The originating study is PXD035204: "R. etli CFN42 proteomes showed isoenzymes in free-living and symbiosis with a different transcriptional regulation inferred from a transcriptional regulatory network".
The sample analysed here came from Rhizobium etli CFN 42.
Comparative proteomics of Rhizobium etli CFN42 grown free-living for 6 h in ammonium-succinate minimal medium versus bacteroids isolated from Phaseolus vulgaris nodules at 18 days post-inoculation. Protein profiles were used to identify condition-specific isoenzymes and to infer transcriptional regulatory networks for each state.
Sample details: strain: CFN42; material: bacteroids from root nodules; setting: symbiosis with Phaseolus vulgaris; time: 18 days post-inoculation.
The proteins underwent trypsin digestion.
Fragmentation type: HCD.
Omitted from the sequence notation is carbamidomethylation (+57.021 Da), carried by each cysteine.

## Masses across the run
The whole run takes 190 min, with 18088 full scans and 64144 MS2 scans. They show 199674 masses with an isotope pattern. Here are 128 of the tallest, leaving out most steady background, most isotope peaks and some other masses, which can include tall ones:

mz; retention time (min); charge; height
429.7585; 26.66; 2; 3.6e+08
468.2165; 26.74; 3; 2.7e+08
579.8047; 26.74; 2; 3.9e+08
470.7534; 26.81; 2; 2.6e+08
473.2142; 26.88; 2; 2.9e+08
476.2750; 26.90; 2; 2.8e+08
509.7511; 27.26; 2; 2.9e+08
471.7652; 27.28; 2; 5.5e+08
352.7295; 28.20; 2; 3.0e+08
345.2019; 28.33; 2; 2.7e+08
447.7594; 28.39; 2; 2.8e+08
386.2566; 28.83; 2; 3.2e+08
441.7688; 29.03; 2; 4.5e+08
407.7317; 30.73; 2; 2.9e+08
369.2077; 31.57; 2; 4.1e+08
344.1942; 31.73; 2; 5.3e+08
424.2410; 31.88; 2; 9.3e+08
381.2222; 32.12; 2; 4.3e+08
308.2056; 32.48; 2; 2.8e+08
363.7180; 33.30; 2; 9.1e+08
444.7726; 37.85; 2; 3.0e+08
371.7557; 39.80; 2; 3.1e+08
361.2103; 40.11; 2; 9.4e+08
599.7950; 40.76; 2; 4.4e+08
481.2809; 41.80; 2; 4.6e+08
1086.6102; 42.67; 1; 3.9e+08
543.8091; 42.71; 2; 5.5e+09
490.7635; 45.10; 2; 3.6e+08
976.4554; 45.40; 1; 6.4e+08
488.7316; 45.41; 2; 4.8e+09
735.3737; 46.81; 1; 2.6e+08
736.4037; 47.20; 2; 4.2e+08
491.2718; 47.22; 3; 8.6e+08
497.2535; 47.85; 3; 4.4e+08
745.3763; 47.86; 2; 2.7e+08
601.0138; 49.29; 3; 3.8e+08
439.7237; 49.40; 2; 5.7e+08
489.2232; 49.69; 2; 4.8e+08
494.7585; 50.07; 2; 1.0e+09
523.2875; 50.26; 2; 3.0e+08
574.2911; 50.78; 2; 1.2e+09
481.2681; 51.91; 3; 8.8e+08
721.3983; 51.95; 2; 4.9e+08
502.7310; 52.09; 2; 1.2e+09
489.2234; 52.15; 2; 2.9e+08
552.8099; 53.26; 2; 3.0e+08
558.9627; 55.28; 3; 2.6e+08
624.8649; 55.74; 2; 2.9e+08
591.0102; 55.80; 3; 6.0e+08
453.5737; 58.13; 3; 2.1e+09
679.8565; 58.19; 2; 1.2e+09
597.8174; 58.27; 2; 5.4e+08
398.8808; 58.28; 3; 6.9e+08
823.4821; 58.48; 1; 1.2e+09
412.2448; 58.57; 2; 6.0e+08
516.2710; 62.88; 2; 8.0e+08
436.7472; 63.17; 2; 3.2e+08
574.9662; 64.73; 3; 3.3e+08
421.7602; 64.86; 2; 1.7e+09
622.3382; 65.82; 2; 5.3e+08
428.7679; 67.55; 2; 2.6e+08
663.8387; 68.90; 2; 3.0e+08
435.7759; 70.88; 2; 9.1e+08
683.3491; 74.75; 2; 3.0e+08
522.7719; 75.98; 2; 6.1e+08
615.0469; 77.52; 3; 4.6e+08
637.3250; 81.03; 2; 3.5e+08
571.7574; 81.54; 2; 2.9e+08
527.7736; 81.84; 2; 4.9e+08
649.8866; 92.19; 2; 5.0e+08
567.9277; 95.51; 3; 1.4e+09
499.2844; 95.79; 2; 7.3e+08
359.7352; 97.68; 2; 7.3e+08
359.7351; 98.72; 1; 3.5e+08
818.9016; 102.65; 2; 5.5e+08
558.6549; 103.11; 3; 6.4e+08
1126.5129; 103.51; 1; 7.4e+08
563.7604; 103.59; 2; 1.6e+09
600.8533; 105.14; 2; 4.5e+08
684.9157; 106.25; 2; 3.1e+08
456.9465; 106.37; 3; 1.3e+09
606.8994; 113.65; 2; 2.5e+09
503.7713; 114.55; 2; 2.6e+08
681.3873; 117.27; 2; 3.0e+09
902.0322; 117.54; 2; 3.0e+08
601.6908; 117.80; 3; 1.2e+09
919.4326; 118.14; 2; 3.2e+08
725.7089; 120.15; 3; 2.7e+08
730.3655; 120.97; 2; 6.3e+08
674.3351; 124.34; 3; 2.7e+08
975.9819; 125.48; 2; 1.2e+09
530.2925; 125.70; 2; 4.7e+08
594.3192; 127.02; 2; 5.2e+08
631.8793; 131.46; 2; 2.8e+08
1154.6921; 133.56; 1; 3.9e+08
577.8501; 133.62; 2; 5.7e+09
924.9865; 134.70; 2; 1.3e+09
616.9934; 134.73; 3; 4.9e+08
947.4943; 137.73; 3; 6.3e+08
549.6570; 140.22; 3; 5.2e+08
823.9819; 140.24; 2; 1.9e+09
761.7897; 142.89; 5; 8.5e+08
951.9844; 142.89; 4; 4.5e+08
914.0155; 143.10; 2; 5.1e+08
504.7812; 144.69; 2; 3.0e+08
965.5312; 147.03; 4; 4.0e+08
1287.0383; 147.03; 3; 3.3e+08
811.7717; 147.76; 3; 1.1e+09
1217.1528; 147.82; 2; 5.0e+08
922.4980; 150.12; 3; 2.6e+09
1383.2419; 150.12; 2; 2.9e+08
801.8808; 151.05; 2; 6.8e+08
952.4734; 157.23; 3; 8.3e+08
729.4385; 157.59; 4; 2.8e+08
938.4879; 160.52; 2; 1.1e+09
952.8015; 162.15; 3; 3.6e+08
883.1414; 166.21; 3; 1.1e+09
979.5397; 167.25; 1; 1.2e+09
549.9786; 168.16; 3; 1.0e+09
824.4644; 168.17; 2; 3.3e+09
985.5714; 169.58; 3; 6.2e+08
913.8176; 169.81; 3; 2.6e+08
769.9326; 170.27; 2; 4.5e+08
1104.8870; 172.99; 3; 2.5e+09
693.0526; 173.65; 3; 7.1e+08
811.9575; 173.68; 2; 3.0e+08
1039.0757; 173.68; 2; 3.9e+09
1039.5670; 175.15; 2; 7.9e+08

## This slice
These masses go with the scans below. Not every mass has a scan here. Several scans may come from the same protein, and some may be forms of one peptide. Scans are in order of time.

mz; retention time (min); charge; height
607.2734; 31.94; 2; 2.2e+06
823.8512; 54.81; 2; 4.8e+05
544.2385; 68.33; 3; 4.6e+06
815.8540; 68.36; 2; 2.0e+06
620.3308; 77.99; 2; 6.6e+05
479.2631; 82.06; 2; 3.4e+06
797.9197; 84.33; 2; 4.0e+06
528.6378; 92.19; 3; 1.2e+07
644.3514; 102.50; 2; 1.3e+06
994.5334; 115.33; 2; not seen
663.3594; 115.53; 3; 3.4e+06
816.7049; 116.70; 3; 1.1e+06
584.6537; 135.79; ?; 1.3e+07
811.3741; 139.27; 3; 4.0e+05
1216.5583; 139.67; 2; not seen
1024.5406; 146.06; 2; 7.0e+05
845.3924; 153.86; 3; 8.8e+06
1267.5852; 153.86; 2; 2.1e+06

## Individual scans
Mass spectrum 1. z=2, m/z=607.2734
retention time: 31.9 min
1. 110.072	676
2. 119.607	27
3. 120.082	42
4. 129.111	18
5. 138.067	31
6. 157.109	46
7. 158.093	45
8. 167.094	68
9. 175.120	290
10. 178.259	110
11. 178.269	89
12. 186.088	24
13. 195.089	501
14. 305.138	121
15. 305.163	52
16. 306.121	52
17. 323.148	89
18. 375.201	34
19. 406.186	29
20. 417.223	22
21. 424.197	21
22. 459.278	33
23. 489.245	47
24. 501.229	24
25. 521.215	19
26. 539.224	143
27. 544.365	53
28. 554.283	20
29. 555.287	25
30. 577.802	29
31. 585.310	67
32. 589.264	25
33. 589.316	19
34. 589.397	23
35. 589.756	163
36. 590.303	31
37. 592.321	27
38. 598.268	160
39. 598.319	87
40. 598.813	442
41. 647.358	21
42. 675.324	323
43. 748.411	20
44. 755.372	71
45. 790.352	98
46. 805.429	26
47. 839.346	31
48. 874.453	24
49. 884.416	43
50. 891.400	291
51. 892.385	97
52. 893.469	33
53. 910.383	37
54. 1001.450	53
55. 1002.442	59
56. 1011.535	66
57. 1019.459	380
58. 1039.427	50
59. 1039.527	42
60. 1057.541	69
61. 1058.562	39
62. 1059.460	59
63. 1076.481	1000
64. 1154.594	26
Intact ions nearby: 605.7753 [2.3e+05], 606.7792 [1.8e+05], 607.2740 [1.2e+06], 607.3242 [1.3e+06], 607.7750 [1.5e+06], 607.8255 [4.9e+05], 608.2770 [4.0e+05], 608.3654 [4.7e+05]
Peptide candidates:
1. HGQTDWNAER (0.99)
Protein: Phosphoglycerate mutase protein (gpmB, Q2KBN8)
Fragment matches: 110.072 (imm H) | 157.109 (y1-H2O) | 158.093 (y1-NH3) | 167.094 (a2) | 175.120 (y1) | 186.088 (internal GQ) | 195.089 (b2) | 305.138 (b3-H2O) | 306.121 (b3-NH3) | 323.148 (b3) | 375.201 (y3) | 406.186 (b4-H2O) | 424.197 (b4) | 489.245 (y4) | 501.229 (y8-H2O²⁺) | 521.215 (b5-H2O) | 539.224 (b5) | 598.268 (parent-H2O²⁺) | 675.324 (y5) | 790.352 (y6) | 839.346 (b7) | 891.400 (y7) | 910.383 (b8) | 1001.450 (y8-H2O) | 1019.459 (y8) | 1039.427 (b9) | 1059.460 (y9-NH3) | 1076.481 (y9)

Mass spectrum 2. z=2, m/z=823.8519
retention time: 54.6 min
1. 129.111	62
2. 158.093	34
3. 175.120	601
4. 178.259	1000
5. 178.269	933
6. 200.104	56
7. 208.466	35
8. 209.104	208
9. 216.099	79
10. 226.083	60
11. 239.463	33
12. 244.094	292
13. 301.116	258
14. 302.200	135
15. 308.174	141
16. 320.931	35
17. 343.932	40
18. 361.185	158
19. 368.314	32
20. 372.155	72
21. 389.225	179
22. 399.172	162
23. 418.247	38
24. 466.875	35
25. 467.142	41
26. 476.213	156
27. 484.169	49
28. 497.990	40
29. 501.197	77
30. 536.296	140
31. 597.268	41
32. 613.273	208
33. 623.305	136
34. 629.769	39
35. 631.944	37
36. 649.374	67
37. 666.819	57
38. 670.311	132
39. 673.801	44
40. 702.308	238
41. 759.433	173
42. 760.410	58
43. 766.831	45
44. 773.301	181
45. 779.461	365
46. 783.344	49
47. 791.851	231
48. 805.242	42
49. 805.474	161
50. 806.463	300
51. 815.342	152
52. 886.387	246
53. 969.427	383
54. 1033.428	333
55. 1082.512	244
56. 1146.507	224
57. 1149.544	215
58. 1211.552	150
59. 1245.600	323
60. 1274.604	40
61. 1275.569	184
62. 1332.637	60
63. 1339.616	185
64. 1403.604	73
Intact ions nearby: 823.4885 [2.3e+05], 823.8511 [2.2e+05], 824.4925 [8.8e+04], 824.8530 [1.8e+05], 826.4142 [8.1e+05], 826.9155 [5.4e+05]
Peptide candidates:
1. NEGAEIM[+15.9949]LCHDADR (0.99)
Protein: Ornithine carbamoyltransferase (argF, Q2KCV0)
Fragment matches: 158.093 (y1-NH3) | 175.120 (y1) | 216.099 (a2) | 226.083 (b2-H2O) | 244.094 (b2) | 301.116 (b3) | 361.185 (y3) | 372.155 (b4) | 476.213 (y4) | 484.169 (b5-NH3) | 501.197 (b5) | 613.273 (y5) | 629.769 (y10-NH3²⁺) | 670.311 (y12-CH4SO²⁺) | 673.801 (y11²⁺) | 702.308 (y12²⁺) | 766.831 (y13²⁺) | 773.301 (y6) | 791.851 (parent-CH4SO²⁺) | 815.342 (parent-NH3²⁺) | 886.387 (y7) | 969.427 (y8-CH4SO) | 1033.428 (y8) | 1082.512 (y9-CH4SO) | 1146.507 (y9) | 1211.552 (y10-CH4SO) | 1339.616 (y12-CH4SO) | 1403.604 (y12)

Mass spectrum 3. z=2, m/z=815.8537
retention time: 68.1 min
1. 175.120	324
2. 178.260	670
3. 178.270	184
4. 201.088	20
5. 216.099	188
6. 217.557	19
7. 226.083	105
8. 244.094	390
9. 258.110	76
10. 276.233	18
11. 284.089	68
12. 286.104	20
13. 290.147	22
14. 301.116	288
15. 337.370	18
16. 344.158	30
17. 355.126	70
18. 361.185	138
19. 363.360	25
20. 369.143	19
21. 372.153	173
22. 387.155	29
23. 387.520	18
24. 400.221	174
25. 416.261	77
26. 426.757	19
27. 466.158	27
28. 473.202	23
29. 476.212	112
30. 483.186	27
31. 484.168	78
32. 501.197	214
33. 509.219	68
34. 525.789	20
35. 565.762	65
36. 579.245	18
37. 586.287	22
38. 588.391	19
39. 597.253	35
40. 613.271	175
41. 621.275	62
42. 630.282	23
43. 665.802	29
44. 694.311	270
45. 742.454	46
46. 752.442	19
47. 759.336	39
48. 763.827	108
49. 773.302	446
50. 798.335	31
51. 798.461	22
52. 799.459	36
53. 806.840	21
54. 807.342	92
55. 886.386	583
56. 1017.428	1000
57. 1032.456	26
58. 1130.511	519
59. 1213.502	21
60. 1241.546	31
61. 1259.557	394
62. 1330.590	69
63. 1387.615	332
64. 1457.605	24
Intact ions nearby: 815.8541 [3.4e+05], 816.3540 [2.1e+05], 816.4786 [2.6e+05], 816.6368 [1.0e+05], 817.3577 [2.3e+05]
Against scan 2, the neutral mass is about 16.00 Da lighter. Shared peaks include that scan's b4, b5, y1, y3, y4, y5, y6 and y7. Shifted by that mass, divided by the ion's charge: scan 2's y8 to 1017.428, y9 to 1130.511, y11²⁺ to 665.802, y12 to 1387.615, y12²⁺ to 694.311.
Peptide candidates:
1. NEGAEIMLCHDADR (0.99)
Protein: Ornithine carbamoyltransferase (argF, Q2KCV0)
Fragment matches: 175.120 (y1) | 201.088 (internal AE) | 216.099 (a2) | 226.083 (b2-H2O) | 244.094 (b2) | 258.110 (internal EGA) | 284.089 (b3-NH3) | 290.147 (y2) | 301.116 (b3) | 344.158 (y3-NH3) | 355.126 (b4-NH3) | 361.185 (y3) | 372.153 (b4) | 387.155 (internal EGAE) | 473.202 (a5) | 476.212 (y4) | 483.186 (b5-H2O) | 484.168 (b5-NH3) | 501.197 (b5) | 509.219 (y8²⁺) | 565.762 (y9²⁺) | 597.253 (b6-NH3) | 613.271 (y5) | 621.275 (y10-H2O²⁺) | 630.282 (y10²⁺) | 665.802 (y11²⁺) | 694.311 (y12²⁺) | 773.302 (y6) | 807.342 (parent-NH3²⁺) | 886.386 (y7) | 1017.428 (y8) | 1130.511 (y9) | 1241.546 (y10-H2O) | 1259.557 (y10) | 1330.590 (y11) | 1387.615 (y12)

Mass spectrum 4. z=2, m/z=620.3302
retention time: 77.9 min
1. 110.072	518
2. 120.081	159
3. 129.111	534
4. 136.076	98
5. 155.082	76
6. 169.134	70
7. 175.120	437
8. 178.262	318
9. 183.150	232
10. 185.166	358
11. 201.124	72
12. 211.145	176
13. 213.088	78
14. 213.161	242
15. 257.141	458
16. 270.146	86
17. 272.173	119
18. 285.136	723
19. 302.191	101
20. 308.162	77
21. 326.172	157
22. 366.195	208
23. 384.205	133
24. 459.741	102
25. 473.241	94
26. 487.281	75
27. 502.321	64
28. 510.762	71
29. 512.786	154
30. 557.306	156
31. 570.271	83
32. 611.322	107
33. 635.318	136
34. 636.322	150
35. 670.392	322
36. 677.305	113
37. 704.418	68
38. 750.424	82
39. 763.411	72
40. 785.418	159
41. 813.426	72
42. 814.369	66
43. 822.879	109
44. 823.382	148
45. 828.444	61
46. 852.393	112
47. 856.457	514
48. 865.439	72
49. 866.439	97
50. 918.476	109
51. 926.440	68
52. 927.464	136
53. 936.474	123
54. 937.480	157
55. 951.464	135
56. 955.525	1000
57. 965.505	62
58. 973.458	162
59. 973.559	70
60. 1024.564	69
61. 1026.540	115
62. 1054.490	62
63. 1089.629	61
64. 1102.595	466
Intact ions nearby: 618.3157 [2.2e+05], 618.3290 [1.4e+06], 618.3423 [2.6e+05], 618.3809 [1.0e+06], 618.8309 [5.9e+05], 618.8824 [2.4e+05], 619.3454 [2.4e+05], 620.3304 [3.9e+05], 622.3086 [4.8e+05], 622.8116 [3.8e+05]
Peptide candidates:
1. HFVADIGPVER (0.99)
Protein: Globin-like protein (RHE_CH03259, Q2K563)
Fragment matches: 110.072 (imm H) | 120.081 (imm F) | 155.082 (internal GP) | 175.120 (y1) | 257.141 (a2) | 285.136 (b2) | 308.162 (internal PVE-H2O) | 326.172 (internal PVE) | 366.195 (b3-H2O) | 384.205 (b3) | 557.306 (y5) | 570.271 (b5) | 611.322 (parent-H2O²⁺) | 670.392 (y6) | 785.418 (y7) | 856.457 (y8) | 955.525 (y9) | 1102.595 (y10)

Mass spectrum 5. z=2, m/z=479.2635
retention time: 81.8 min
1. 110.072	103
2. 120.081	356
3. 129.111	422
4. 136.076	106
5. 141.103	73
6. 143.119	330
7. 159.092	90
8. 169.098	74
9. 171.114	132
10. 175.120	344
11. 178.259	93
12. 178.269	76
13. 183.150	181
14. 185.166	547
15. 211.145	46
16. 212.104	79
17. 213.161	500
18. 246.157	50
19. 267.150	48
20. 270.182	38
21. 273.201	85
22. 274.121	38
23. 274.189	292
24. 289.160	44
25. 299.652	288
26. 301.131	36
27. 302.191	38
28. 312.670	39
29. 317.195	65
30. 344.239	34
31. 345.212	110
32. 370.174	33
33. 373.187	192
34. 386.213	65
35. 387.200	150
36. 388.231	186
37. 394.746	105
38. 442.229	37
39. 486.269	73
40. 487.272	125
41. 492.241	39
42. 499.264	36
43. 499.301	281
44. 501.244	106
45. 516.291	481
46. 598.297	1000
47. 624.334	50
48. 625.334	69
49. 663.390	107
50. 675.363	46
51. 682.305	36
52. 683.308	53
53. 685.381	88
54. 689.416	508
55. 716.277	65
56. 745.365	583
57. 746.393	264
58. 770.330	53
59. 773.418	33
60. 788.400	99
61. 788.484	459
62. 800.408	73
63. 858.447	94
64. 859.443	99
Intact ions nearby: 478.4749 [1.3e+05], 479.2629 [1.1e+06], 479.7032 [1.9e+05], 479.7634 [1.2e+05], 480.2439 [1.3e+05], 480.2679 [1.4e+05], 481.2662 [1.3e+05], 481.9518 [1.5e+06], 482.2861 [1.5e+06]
Peptide candidates:
1. VLFPNPDR (0.99)
Protein: Probable protein secretion protein, HlyD family (RHE_CH03411, Q2K4R8)
Fragment matches: 120.081 (imm F) | 175.120 (y1) | 185.166 (a2) | 212.104 (internal PN) | 213.161 (b2) | 299.652 (y5²⁺) | 370.174 (y3-NH3) | 373.187 (y6²⁺) | 387.200 (y3) | 501.244 (y4) | 598.297 (y5) | 745.365 (y6) | 858.447 (y7) | 859.443 (y7 M+1)

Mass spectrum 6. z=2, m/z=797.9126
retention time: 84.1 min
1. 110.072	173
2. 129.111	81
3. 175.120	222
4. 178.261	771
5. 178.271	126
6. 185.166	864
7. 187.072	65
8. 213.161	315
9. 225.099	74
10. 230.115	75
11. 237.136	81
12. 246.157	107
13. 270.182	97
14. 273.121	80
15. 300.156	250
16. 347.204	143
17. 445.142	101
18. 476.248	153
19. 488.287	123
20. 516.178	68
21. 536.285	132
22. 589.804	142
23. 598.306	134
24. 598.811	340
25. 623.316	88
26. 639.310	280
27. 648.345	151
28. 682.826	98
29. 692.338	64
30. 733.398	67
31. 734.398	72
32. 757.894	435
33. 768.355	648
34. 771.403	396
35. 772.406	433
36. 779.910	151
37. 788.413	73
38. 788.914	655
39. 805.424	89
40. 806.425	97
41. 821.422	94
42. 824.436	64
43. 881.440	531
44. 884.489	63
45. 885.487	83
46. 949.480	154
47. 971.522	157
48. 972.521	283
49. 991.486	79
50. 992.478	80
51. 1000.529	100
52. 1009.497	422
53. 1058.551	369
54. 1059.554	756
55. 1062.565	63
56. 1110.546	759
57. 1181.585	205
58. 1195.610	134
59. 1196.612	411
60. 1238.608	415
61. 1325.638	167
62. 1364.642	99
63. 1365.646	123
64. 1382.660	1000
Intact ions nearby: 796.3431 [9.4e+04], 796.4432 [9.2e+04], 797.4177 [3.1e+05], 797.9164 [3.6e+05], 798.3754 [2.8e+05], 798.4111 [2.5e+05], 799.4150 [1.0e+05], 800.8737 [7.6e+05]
Peptide candidates:
1. LVGSGATQIEYETAR (0.99)
Protein: Probable protein secretion protein, HlyD family (RHE_CH03411, Q2K4R8)
Fragment matches: 175.120 (y1) | 185.166 (a2) | 213.161 (b2) | 230.115 (internal TQ) | 246.157 (y2) | 270.182 (b3) | 273.121 (internal GSGA) | 347.204 (y3) | 476.248 (y4) | 639.310 (y5) | 682.826 (y13-H2O²⁺) | 768.355 (y6) | 881.440 (y7) | 991.486 (y8-H2O) | 992.478 (y8-NH3) | 1009.497 (y8) | 1110.546 (y9) | 1181.585 (y10) | 1238.608 (y11) | 1325.638 (y12) | 1364.642 (y13-H2O) | 1365.646 (y13-H2O M+1) | 1382.660 (y13)
Looks chimeric with: EGIVHSSIPADELAR (2+, m/z 797.42): 187.072 (b2) | 300.156 (b3) | 488.287 (y4) | 536.285 (b5) | 623.316 (b6) | 771.403 (y7) | 884.489 (y8) | 971.522 (y9) | 1058.551 (y10) | 1195.610 (y11)

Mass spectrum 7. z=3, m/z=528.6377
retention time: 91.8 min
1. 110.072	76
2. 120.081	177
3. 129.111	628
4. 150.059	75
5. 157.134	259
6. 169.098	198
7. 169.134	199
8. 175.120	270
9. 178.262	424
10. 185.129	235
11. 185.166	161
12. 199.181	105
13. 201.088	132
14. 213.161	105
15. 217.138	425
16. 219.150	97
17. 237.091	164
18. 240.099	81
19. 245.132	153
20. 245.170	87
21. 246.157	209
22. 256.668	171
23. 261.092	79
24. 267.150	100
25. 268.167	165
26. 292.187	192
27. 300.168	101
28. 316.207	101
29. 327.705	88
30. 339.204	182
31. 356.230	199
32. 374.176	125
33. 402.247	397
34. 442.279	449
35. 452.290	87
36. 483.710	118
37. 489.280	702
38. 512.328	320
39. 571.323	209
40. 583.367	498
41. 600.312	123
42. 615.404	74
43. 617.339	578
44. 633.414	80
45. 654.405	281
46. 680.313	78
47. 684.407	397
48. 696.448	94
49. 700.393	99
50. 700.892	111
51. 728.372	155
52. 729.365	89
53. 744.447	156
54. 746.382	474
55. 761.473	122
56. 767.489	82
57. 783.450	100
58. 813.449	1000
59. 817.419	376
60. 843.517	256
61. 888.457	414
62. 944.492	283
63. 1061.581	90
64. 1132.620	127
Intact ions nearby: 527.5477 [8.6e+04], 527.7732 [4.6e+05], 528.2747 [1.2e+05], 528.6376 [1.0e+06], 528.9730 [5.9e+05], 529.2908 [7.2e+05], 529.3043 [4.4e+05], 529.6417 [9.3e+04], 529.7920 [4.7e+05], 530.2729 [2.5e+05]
Peptide candidates: unidentified

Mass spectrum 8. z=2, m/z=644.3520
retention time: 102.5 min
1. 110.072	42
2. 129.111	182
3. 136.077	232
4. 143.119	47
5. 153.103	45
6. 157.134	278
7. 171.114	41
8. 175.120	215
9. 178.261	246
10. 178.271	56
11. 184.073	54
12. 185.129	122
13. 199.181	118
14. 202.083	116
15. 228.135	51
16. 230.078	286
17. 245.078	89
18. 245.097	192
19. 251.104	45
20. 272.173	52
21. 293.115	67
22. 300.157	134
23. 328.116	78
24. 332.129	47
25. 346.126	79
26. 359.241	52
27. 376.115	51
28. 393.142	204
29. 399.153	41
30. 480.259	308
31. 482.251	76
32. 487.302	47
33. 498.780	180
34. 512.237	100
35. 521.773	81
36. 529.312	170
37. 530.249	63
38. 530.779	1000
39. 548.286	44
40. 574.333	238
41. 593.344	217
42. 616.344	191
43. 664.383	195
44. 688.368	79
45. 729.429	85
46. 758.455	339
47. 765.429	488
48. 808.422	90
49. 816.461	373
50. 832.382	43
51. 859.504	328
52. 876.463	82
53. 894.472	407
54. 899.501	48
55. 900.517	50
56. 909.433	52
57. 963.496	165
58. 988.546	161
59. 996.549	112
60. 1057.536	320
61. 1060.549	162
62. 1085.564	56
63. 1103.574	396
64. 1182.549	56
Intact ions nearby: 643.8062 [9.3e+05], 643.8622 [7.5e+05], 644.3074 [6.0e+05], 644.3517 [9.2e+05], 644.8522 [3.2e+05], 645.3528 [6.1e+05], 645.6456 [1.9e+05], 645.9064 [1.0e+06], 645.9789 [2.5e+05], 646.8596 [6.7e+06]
Peptide candidates:
1. ALDETIASQALR (0.99)
Protein: Globin-like protein (RHE_CH03259, Q2K563)
Fragment matches: 157.134 (a2) | 175.120 (y1) | 185.129 (b2) | 300.157 (b3) | 328.116 (internal DET-H2O) | 346.126 (internal DET) | 359.241 (y3) | 487.302 (y4) | 512.237 (b5-H2O) | 530.249 (b5) | 574.333 (y5) | 758.455 (y7) | 859.504 (y8) | 988.546 (y9) | 1085.564 (y10-H2O) | 1103.574 (y10)
Looks chimeric with: NDYETAIGTFR (2+, m/z 643.81): 230.078 (b2) | 393.142 (b3) | 480.259 (y4) | 593.344 (y5) | 664.383 (y6) | 765.429 (y7) | 894.472 (y8) | 1057.536 (y9)

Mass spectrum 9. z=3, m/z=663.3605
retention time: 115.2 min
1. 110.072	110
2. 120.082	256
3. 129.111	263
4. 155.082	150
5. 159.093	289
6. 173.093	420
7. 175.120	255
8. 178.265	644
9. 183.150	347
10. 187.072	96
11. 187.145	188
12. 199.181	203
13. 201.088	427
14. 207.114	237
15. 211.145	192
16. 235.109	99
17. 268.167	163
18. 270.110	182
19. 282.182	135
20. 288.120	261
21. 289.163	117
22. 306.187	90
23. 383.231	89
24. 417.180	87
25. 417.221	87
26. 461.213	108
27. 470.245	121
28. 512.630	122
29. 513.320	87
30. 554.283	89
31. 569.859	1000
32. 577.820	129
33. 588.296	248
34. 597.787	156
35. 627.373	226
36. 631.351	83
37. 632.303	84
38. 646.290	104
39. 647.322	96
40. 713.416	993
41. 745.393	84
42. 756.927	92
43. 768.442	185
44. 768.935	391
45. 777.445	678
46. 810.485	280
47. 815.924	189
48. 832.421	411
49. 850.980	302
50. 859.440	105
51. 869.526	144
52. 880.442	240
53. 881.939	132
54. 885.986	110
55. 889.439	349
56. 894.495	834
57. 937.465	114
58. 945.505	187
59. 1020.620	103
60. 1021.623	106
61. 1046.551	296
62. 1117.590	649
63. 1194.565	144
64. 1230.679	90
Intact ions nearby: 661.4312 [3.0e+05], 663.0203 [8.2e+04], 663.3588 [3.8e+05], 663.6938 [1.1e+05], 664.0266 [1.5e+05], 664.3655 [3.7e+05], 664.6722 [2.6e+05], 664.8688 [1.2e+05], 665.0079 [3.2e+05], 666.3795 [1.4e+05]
Peptide candidates:
1. AESFQTADIRPQVSGIIR (0.99)
Protein: Probable protein secretion protein, HlyD family (RHE_CH03411, Q2K4R8)
Fragment matches: 120.082 (imm F) | 173.093 (a2) | 175.120 (y1) | 187.072 (internal AD) | 201.088 (b2) | 207.114 (internal SF-CO) | 235.109 (internal SF) | 270.110 (b3-H2O) | 288.120 (b3) | 417.180 (b4-H2O) | 513.320 (y9²⁺) | 569.859 (y10²⁺) | 627.373 (y11²⁺) | 646.290 (b6-H2O) | 713.416 (y13²⁺) | 768.442 (y14-H2O²⁺) | 768.935 (y14-NH3²⁺) | 777.445 (y14²⁺) | 850.980 (y15²⁺) | 869.526 (y8) | 885.986 (y16-NH3²⁺) | 894.495 (y16²⁺)

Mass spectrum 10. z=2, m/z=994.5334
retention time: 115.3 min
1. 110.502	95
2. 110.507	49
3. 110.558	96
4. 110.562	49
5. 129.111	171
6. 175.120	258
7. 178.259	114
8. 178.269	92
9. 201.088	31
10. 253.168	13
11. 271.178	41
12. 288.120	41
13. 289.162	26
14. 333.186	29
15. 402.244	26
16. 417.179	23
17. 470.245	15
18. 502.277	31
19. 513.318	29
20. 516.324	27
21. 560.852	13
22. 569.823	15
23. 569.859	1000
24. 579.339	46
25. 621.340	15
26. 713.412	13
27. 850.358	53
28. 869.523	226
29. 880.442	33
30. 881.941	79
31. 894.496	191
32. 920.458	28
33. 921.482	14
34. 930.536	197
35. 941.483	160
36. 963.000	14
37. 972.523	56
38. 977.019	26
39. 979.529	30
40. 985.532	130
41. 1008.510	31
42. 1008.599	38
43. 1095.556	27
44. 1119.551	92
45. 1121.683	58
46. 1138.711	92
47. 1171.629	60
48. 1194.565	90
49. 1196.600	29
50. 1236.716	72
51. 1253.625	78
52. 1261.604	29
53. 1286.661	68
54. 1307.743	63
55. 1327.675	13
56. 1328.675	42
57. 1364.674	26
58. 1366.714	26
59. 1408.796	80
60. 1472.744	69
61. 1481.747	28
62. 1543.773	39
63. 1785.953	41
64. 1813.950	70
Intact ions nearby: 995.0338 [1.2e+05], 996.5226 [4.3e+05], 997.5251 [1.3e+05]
Same neutral mass as scan 9, in a different charge state and at about the same time. Shared peaks include that scan's b2, b3, y1, y8, y9²⁺, y10²⁺, y13²⁺ and y16²⁺.
Peptide candidates:
1. AESFQTADIRPQVSGIIR (0.90)
Protein: Probable protein secretion protein, HlyD family (RHE_CH03411, Q2K4R8)
Fragment matches: 175.120 (y1) | 201.088 (b2) | 271.178 (y2-NH3) | 288.120 (b3) | 417.179 (b4-H2O) | 513.318 (y9²⁺) | 560.852 (y10-H2O²⁺) | 569.859 (y10²⁺) | 713.412 (y13²⁺) | 850.358 (b8) | 869.523 (y8) | 894.496 (y16²⁺) | 985.532 (parent-H2O²⁺) | 1008.599 (y9-NH3) | 1119.551 (b10) | 1121.683 (y10-NH3) | 1138.711 (y10) | 1236.716 (y11-NH3) | 1307.743 (y12-NH3) | 1408.796 (y13-NH3) | 1785.953 (a17) | 1813.950 (b17)

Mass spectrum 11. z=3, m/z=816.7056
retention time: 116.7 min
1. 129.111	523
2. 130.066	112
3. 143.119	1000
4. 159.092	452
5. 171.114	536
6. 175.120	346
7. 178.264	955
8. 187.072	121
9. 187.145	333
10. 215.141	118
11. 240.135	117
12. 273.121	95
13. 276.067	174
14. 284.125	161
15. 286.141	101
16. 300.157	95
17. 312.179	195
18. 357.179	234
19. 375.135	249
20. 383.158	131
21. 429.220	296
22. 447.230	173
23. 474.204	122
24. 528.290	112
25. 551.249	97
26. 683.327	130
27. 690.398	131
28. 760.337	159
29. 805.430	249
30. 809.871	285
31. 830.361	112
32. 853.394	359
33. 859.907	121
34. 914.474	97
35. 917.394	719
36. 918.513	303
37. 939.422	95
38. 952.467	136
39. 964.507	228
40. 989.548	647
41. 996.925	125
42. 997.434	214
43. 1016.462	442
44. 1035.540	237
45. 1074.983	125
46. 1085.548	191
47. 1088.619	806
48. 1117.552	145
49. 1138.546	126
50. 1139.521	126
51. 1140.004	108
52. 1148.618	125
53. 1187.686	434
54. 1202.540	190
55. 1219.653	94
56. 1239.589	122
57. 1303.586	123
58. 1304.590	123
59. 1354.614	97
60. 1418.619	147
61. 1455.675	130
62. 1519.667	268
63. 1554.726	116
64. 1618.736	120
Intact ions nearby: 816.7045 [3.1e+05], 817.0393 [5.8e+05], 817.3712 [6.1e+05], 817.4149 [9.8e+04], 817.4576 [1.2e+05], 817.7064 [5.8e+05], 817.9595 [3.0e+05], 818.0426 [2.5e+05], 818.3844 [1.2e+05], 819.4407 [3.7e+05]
Peptide candidates:
1. AVEGVDCVVTDTWVSM[+15.9949]NQEHR (0.99)
Protein: Ornithine carbamoyltransferase (argF, Q2KCV0)
Fragment matches: 143.119 (a2) | 159.092 (imm W) | 171.114 (b2) | 175.120 (y1) | 286.141 (internal VEG) | 300.157 (b3) | 312.179 (y2) | 357.179 (b4) | 375.135 (internal VDC) | 474.204 (internal VDCV) | 683.327 (y5) | 760.337 (y12²⁺) | 809.871 (y13²⁺) | 853.394 (y7-CH4SO) | 917.394 (y7) | 939.422 (y15²⁺) | 952.467 (y8-CH4SO) | 1016.462 (y8) | 1074.983 (y18²⁺) | 1138.546 (y9-CH4SO) | 1202.540 (y9) | 1239.589 (y10-CH4SO) | 1303.586 (y10) | 1304.590 (y10 M+1) | 1354.614 (y11-CH4SO) | 1418.619 (y11) | 1455.675 (y12-CH4SO) | 1519.667 (y12) | 1618.736 (b15)

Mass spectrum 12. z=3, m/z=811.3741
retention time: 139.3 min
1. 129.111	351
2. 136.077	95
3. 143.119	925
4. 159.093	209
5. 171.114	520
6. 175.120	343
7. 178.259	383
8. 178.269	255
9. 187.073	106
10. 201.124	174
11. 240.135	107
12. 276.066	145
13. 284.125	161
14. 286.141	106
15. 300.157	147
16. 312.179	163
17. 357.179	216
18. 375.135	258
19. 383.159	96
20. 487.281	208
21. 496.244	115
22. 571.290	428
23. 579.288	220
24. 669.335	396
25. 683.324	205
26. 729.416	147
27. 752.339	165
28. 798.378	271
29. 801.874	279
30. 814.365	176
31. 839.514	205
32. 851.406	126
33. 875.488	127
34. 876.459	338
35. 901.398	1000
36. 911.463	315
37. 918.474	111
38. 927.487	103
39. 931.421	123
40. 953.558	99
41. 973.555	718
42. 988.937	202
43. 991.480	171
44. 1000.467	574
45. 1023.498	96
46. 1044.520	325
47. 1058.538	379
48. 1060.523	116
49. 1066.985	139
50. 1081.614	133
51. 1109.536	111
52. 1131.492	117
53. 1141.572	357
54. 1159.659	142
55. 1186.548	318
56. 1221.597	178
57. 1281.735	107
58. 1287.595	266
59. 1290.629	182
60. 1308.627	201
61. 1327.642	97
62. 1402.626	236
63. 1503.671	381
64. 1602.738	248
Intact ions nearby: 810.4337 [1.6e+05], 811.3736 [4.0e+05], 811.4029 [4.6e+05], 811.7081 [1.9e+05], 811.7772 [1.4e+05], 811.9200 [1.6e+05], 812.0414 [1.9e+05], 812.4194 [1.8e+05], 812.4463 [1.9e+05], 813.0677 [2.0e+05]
Against scan 11, the neutral mass is about 15.99 Da lighter. Recurring here: that scan's b2, b3, b4, y1, y2 and y5. Moved by the same mass: scan 11's y7 to 901.398, y8 to 1000.467, y9 to 1186.548, y10 to 1287.595, y11 to 1402.626.
Peptide candidates:
1. AVEGVDCVVTDTWVSMNQEHR (0.99)
Protein: Ornithine carbamoyltransferase (argF, Q2KCV0)
Fragment matches: 143.119 (a2) | 159.093 (imm W) | 171.114 (b2) | 175.120 (y1) | 187.073 (internal EG) | 201.124 (internal VT) | 276.066 (internal DC) | 286.141 (internal VEG) | 300.157 (b3) | 312.179 (y2) | 357.179 (b4) | 375.135 (internal VDC) | 683.324 (y5) | 752.339 (y12²⁺) | 801.874 (y13²⁺) | 814.365 (y6) | 851.406 (y14²⁺) | 901.398 (y7) | 931.421 (y15²⁺) | 988.937 (y16²⁺) | 1000.467 (y8) | 1066.985 (y18²⁺) | 1186.548 (y9) | 1287.595 (y10) | 1402.626 (y11) | 1503.671 (y12) | 1602.738 (y13)

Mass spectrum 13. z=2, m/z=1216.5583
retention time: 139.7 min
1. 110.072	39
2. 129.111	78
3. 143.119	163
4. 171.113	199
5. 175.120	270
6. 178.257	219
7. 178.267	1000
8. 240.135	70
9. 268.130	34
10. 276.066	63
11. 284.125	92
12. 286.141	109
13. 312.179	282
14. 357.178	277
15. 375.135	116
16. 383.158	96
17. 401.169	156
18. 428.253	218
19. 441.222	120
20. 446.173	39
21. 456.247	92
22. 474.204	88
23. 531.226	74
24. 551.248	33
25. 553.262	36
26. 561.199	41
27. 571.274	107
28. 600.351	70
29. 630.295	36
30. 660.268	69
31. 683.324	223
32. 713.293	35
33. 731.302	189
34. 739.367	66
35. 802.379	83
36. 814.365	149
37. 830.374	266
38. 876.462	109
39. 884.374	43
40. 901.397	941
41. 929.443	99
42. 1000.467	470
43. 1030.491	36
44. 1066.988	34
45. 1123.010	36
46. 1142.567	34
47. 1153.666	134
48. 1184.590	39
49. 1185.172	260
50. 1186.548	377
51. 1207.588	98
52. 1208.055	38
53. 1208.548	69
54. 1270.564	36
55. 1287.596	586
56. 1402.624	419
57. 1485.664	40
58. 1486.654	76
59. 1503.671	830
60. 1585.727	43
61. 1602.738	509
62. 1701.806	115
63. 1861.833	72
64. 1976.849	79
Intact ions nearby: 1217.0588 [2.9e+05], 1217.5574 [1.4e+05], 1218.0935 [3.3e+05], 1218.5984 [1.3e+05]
The same neutral mass as scan 12, in a different charge state and at about the same time. The peaks in common include scan 12's y7, y8, y9, y10, y11, y12, y13 and y18²⁺.
Peptide candidates:
1. AVEGVDCVVTDTWVSMNQEHR (0.99)
Protein: Ornithine carbamoyltransferase (argF, Q2KCV0)
Fragment matches: 110.072 (imm H) | 143.119 (a2) | 171.113 (b2) | 175.120 (y1) | 268.130 (internal VEG-H2O) | 276.066 (internal DC) | 286.141 (internal VEG) | 312.179 (y2) | 357.178 (b4) | 375.135 (internal VDC) | 401.169 (internal EGVD) | 428.253 (a5) | 441.222 (y3) | 456.247 (b5) | 474.204 (internal VDCV) | 553.262 (b6-H2O) | 571.274 (b6) | 683.324 (y5) | 713.293 (b7-H2O) | 731.302 (b7) | 802.379 (a8) | 814.365 (y6) | 830.374 (b8) | 884.374 (y7-NH3) | 901.397 (y7) | 929.443 (b9) | 1000.467 (y8) | 1030.491 (b10) | 1066.988 (y18²⁺) | 1186.548 (y9) | 1270.564 (y10-NH3) | 1287.596 (y10) | 1402.624 (y11) | 1485.664 (y12-H2O) | 1486.654 (y12-NH3) | 1503.671 (y12) | 1602.738 (y13) | 1701.806 (y14) | 1861.833 (y15) | 1976.849 (y16)

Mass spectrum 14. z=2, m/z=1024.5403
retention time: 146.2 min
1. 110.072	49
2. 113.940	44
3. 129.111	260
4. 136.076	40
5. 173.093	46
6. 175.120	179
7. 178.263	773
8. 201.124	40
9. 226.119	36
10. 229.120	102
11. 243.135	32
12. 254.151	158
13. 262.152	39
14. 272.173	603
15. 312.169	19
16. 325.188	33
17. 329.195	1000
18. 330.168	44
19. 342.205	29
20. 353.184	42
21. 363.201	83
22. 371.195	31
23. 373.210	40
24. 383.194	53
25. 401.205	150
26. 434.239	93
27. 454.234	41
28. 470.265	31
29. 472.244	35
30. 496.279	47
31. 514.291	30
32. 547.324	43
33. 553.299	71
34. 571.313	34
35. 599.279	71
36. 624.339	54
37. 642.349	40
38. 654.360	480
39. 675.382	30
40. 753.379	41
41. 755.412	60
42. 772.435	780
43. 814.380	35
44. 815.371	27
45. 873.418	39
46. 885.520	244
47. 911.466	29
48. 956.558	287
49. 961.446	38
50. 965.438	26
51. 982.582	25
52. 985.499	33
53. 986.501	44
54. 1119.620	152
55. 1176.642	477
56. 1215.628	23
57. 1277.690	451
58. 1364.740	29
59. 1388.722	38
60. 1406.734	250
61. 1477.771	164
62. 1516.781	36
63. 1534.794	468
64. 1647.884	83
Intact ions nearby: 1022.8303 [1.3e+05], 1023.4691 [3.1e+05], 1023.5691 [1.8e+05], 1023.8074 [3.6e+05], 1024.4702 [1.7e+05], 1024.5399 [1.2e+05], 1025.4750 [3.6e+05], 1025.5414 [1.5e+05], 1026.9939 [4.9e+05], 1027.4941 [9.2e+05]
Peptide candidates:
1. ATVELGAETGYALPQLATSR (0.99)
Protein: Probable protein secretion protein, HlyD family (RHE_CH03411, Q2K4R8)
Fragment matches: 136.076 (imm Y) | 173.093 (b2) | 175.120 (y1) | 201.124 (internal TV) | 226.119 (internal PQ) | 229.120 (internal VE) | 243.135 (internal EL) | 254.151 (b3-H2O) | 262.152 (y2) | 330.168 (internal TVE) | 342.205 (internal VEL) | 363.201 (y3) | 371.195 (internal ELGA) | 373.210 (a4) | 383.194 (b4-H2O) | 401.205 (b4) | 434.239 (y4) | 496.279 (b5-H2O) | 514.291 (b5) | 547.324 (y5) | 553.299 (b6-H2O) | 571.313 (b6) | 624.339 (b7-H2O) | 642.349 (b7) | 675.382 (y6) | 753.379 (b8-H2O) | 755.412 (y7-NH3) | 772.435 (y7) | 885.520 (y8) | 956.558 (y9) | 1119.620 (y10) | 1176.642 (y11) | 1277.690 (y12) | 1388.722 (y13-H2O) | 1406.734 (y13) | 1477.771 (y14) | 1516.781 (y15-H2O) | 1534.794 (y15) | 1647.884 (y16)

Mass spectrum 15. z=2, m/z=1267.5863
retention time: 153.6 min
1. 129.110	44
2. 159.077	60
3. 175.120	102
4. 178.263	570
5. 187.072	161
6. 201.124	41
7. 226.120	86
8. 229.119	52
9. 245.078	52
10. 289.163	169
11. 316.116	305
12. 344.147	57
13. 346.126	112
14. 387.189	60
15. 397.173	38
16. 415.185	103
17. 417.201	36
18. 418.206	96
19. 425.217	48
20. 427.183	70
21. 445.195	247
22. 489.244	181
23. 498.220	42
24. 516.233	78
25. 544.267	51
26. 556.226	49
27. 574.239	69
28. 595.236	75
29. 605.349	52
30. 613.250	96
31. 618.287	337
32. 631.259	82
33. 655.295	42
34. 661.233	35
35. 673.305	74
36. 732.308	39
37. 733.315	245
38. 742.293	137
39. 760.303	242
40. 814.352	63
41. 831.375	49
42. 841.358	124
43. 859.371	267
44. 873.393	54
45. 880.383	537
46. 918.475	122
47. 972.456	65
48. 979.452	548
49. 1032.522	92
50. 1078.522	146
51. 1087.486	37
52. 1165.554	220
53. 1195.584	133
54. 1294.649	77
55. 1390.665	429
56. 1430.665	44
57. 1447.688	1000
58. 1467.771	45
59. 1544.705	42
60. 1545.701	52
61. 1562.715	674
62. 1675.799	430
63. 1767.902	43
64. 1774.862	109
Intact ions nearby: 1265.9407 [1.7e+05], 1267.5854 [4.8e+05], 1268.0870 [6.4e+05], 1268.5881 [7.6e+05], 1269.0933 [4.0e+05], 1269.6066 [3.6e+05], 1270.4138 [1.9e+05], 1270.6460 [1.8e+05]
Peptide candidates:
1. GEEVTDEVIDGPQSVVFDEAENR (0.99)
Protein: Ornithine carbamoyltransferase (argF, Q2KCV0)
Fragment matches: 159.077 (a2) | 175.120 (y1) | 187.072 (b2) | 201.124 (internal VT) | 226.120 (internal PQ) | 229.119 (internal EV) | 245.078 (internal DE) | 289.163 (y2) | 316.116 (b3) | 344.147 (internal DEV) | 346.126 (internal TDE) | 387.189 (a4) | 397.173 (b4-H2O) | 415.185 (b4) | 418.206 (y3) | 445.195 (internal EVTD) | 489.244 (y4) | 498.220 (b5-H2O) | 516.233 (b5) | 613.250 (b6-H2O) | 618.287 (y5) | 631.259 (b6) | 732.308 (a7) | 733.315 (y6) | 742.293 (b7-H2O) | 760.303 (b7) | 831.375 (a8) | 841.358 (b8-H2O) | 859.371 (b8) | 880.383 (y7) | 972.456 (b9) | 979.452 (y8) | 1078.522 (y9) | 1087.486 (b10) | 1165.554 (y10) | 1390.665 (y12) | 1430.665 (y13-NH3) | 1447.688 (y13) | 1544.705 (y14-H2O) | 1545.701 (y14-NH3) | 1562.715 (y14) | 1675.799 (y15) | 1774.862 (y16)

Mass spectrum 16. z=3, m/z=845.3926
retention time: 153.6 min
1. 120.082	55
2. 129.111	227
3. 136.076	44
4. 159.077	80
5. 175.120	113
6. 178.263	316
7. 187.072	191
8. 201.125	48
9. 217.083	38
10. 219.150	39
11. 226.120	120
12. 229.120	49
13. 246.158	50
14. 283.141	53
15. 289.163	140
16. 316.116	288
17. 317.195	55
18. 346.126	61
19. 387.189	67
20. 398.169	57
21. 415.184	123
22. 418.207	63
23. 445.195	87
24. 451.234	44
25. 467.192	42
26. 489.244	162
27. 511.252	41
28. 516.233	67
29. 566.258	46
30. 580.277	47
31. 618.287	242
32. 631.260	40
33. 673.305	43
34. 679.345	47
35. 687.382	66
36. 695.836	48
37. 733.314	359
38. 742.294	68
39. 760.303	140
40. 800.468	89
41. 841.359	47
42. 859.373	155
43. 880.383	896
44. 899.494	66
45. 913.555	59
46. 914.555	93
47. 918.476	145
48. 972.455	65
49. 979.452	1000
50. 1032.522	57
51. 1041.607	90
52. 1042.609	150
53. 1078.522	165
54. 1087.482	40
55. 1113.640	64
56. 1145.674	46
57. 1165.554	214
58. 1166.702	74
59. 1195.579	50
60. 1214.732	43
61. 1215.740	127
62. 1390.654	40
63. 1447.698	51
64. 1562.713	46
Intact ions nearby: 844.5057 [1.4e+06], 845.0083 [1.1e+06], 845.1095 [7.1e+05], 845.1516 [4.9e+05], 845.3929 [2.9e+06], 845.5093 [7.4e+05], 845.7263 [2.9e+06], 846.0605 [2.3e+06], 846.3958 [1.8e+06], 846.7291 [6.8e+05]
Same neutral mass as scan 15, in a different charge state and at about the same time. The peaks in common include that scan's y6, y7, y8, y9, y10, y12, y13 and y14.
Peptide candidates:
1. GEEVTDEVIDGPQSVVFDEAENR (0.99)
Protein: Ornithine carbamoyltransferase (argF, Q2KCV0)
Fragment matches: 120.082 (imm F) | 159.077 (a2) | 175.120 (y1) | 187.072 (b2) | 201.125 (internal VT) | 217.083 (internal TD) | 226.120 (internal PQ) | 229.120 (internal EV) | 283.141 (internal GPQ) | 289.163 (y2) | 316.116 (b3) | 346.126 (internal TDE) | 387.189 (a4) | 398.169 (internal DGPQ) | 415.184 (b4) | 418.207 (y3) | 445.195 (internal EVTD) | 489.244 (y4) | 516.233 (b5) | 618.287 (y5) | 631.260 (b6) | 695.836 (y12²⁺) | 733.314 (y6) | 742.294 (b7-H2O) | 760.303 (b7) | 841.359 (b8-H2O) | 859.373 (b8) | 880.383 (y7) | 972.455 (b9) | 979.452 (y8) | 1078.522 (y9) | 1087.482 (b10) | 1165.554 (y10) | 1390.654 (y12) | 1447.698 (y13) | 1562.713 (y14)

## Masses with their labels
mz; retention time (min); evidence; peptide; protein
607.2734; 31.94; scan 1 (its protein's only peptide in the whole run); HGQTDWNAER; gpmB (rests on one peptide)
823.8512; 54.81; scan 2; NEGAEIM[+15.9949]LCHDADR; argF
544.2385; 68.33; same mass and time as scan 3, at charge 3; NEGAEIMLCHDADR; argF
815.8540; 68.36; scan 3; NEGAEIMLCHDADR; argF
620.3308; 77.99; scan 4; HFVADIGPVER; Globin-like protein (Q2K563)
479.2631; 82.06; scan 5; VLFPNPDR; Probable protein secretion protein, HlyD family (Q2K4R8)
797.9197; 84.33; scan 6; LVGSGATQIEYETAR; Probable protein secretion protein, HlyD family (Q2K4R8)
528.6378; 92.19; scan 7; unknown; -
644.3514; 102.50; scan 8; ALDETIASQALR; Globin-like protein (Q2K563)
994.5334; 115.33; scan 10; AESFQTADIRPQVSGIIR; Probable protein secretion protein, HlyD family (Q2K4R8)
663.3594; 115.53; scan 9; AESFQTADIRPQVSGIIR; Probable protein secretion protein, HlyD family (Q2K4R8)
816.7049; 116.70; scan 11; AVEGVDCVVTDTWVSM[+15.9949]NQEHR; argF
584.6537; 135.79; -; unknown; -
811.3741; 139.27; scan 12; AVEGVDCVVTDTWVSMNQEHR; argF
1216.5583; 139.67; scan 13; AVEGVDCVVTDTWVSMNQEHR; argF
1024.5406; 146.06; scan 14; ATVELGAETGYALPQLATSR; Probable protein secretion protein, HlyD family (Q2K4R8)
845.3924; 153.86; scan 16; GEEVTDEVIDGPQSVVFDEAENR; argF
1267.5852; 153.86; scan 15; GEEVTDEVIDGPQSVVFDEAENR; argF

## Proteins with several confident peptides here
- Scans 2, 3, 11, 12, 13, 15 and 16: 3 peptides of Ornithine carbamoyltransferase (argF, Q2KCV0). These scans cover residues 198-232 and 267-289 of its 304 residues.
- Scans 4 and 8: 2 peptides of Globin-like protein (RHE_CH03259, Q2K563). These scans cover residues 80-90 and 100-111 of its 135 residues.
- Scans 5, 6, 9, 10 and 14: 4 peptides of Probable protein secretion protein, HlyD family (RHE_CH03411, Q2K4R8). These scans cover residues 63-80, 135-149, 279-286 and 296-315 of its 403 residues.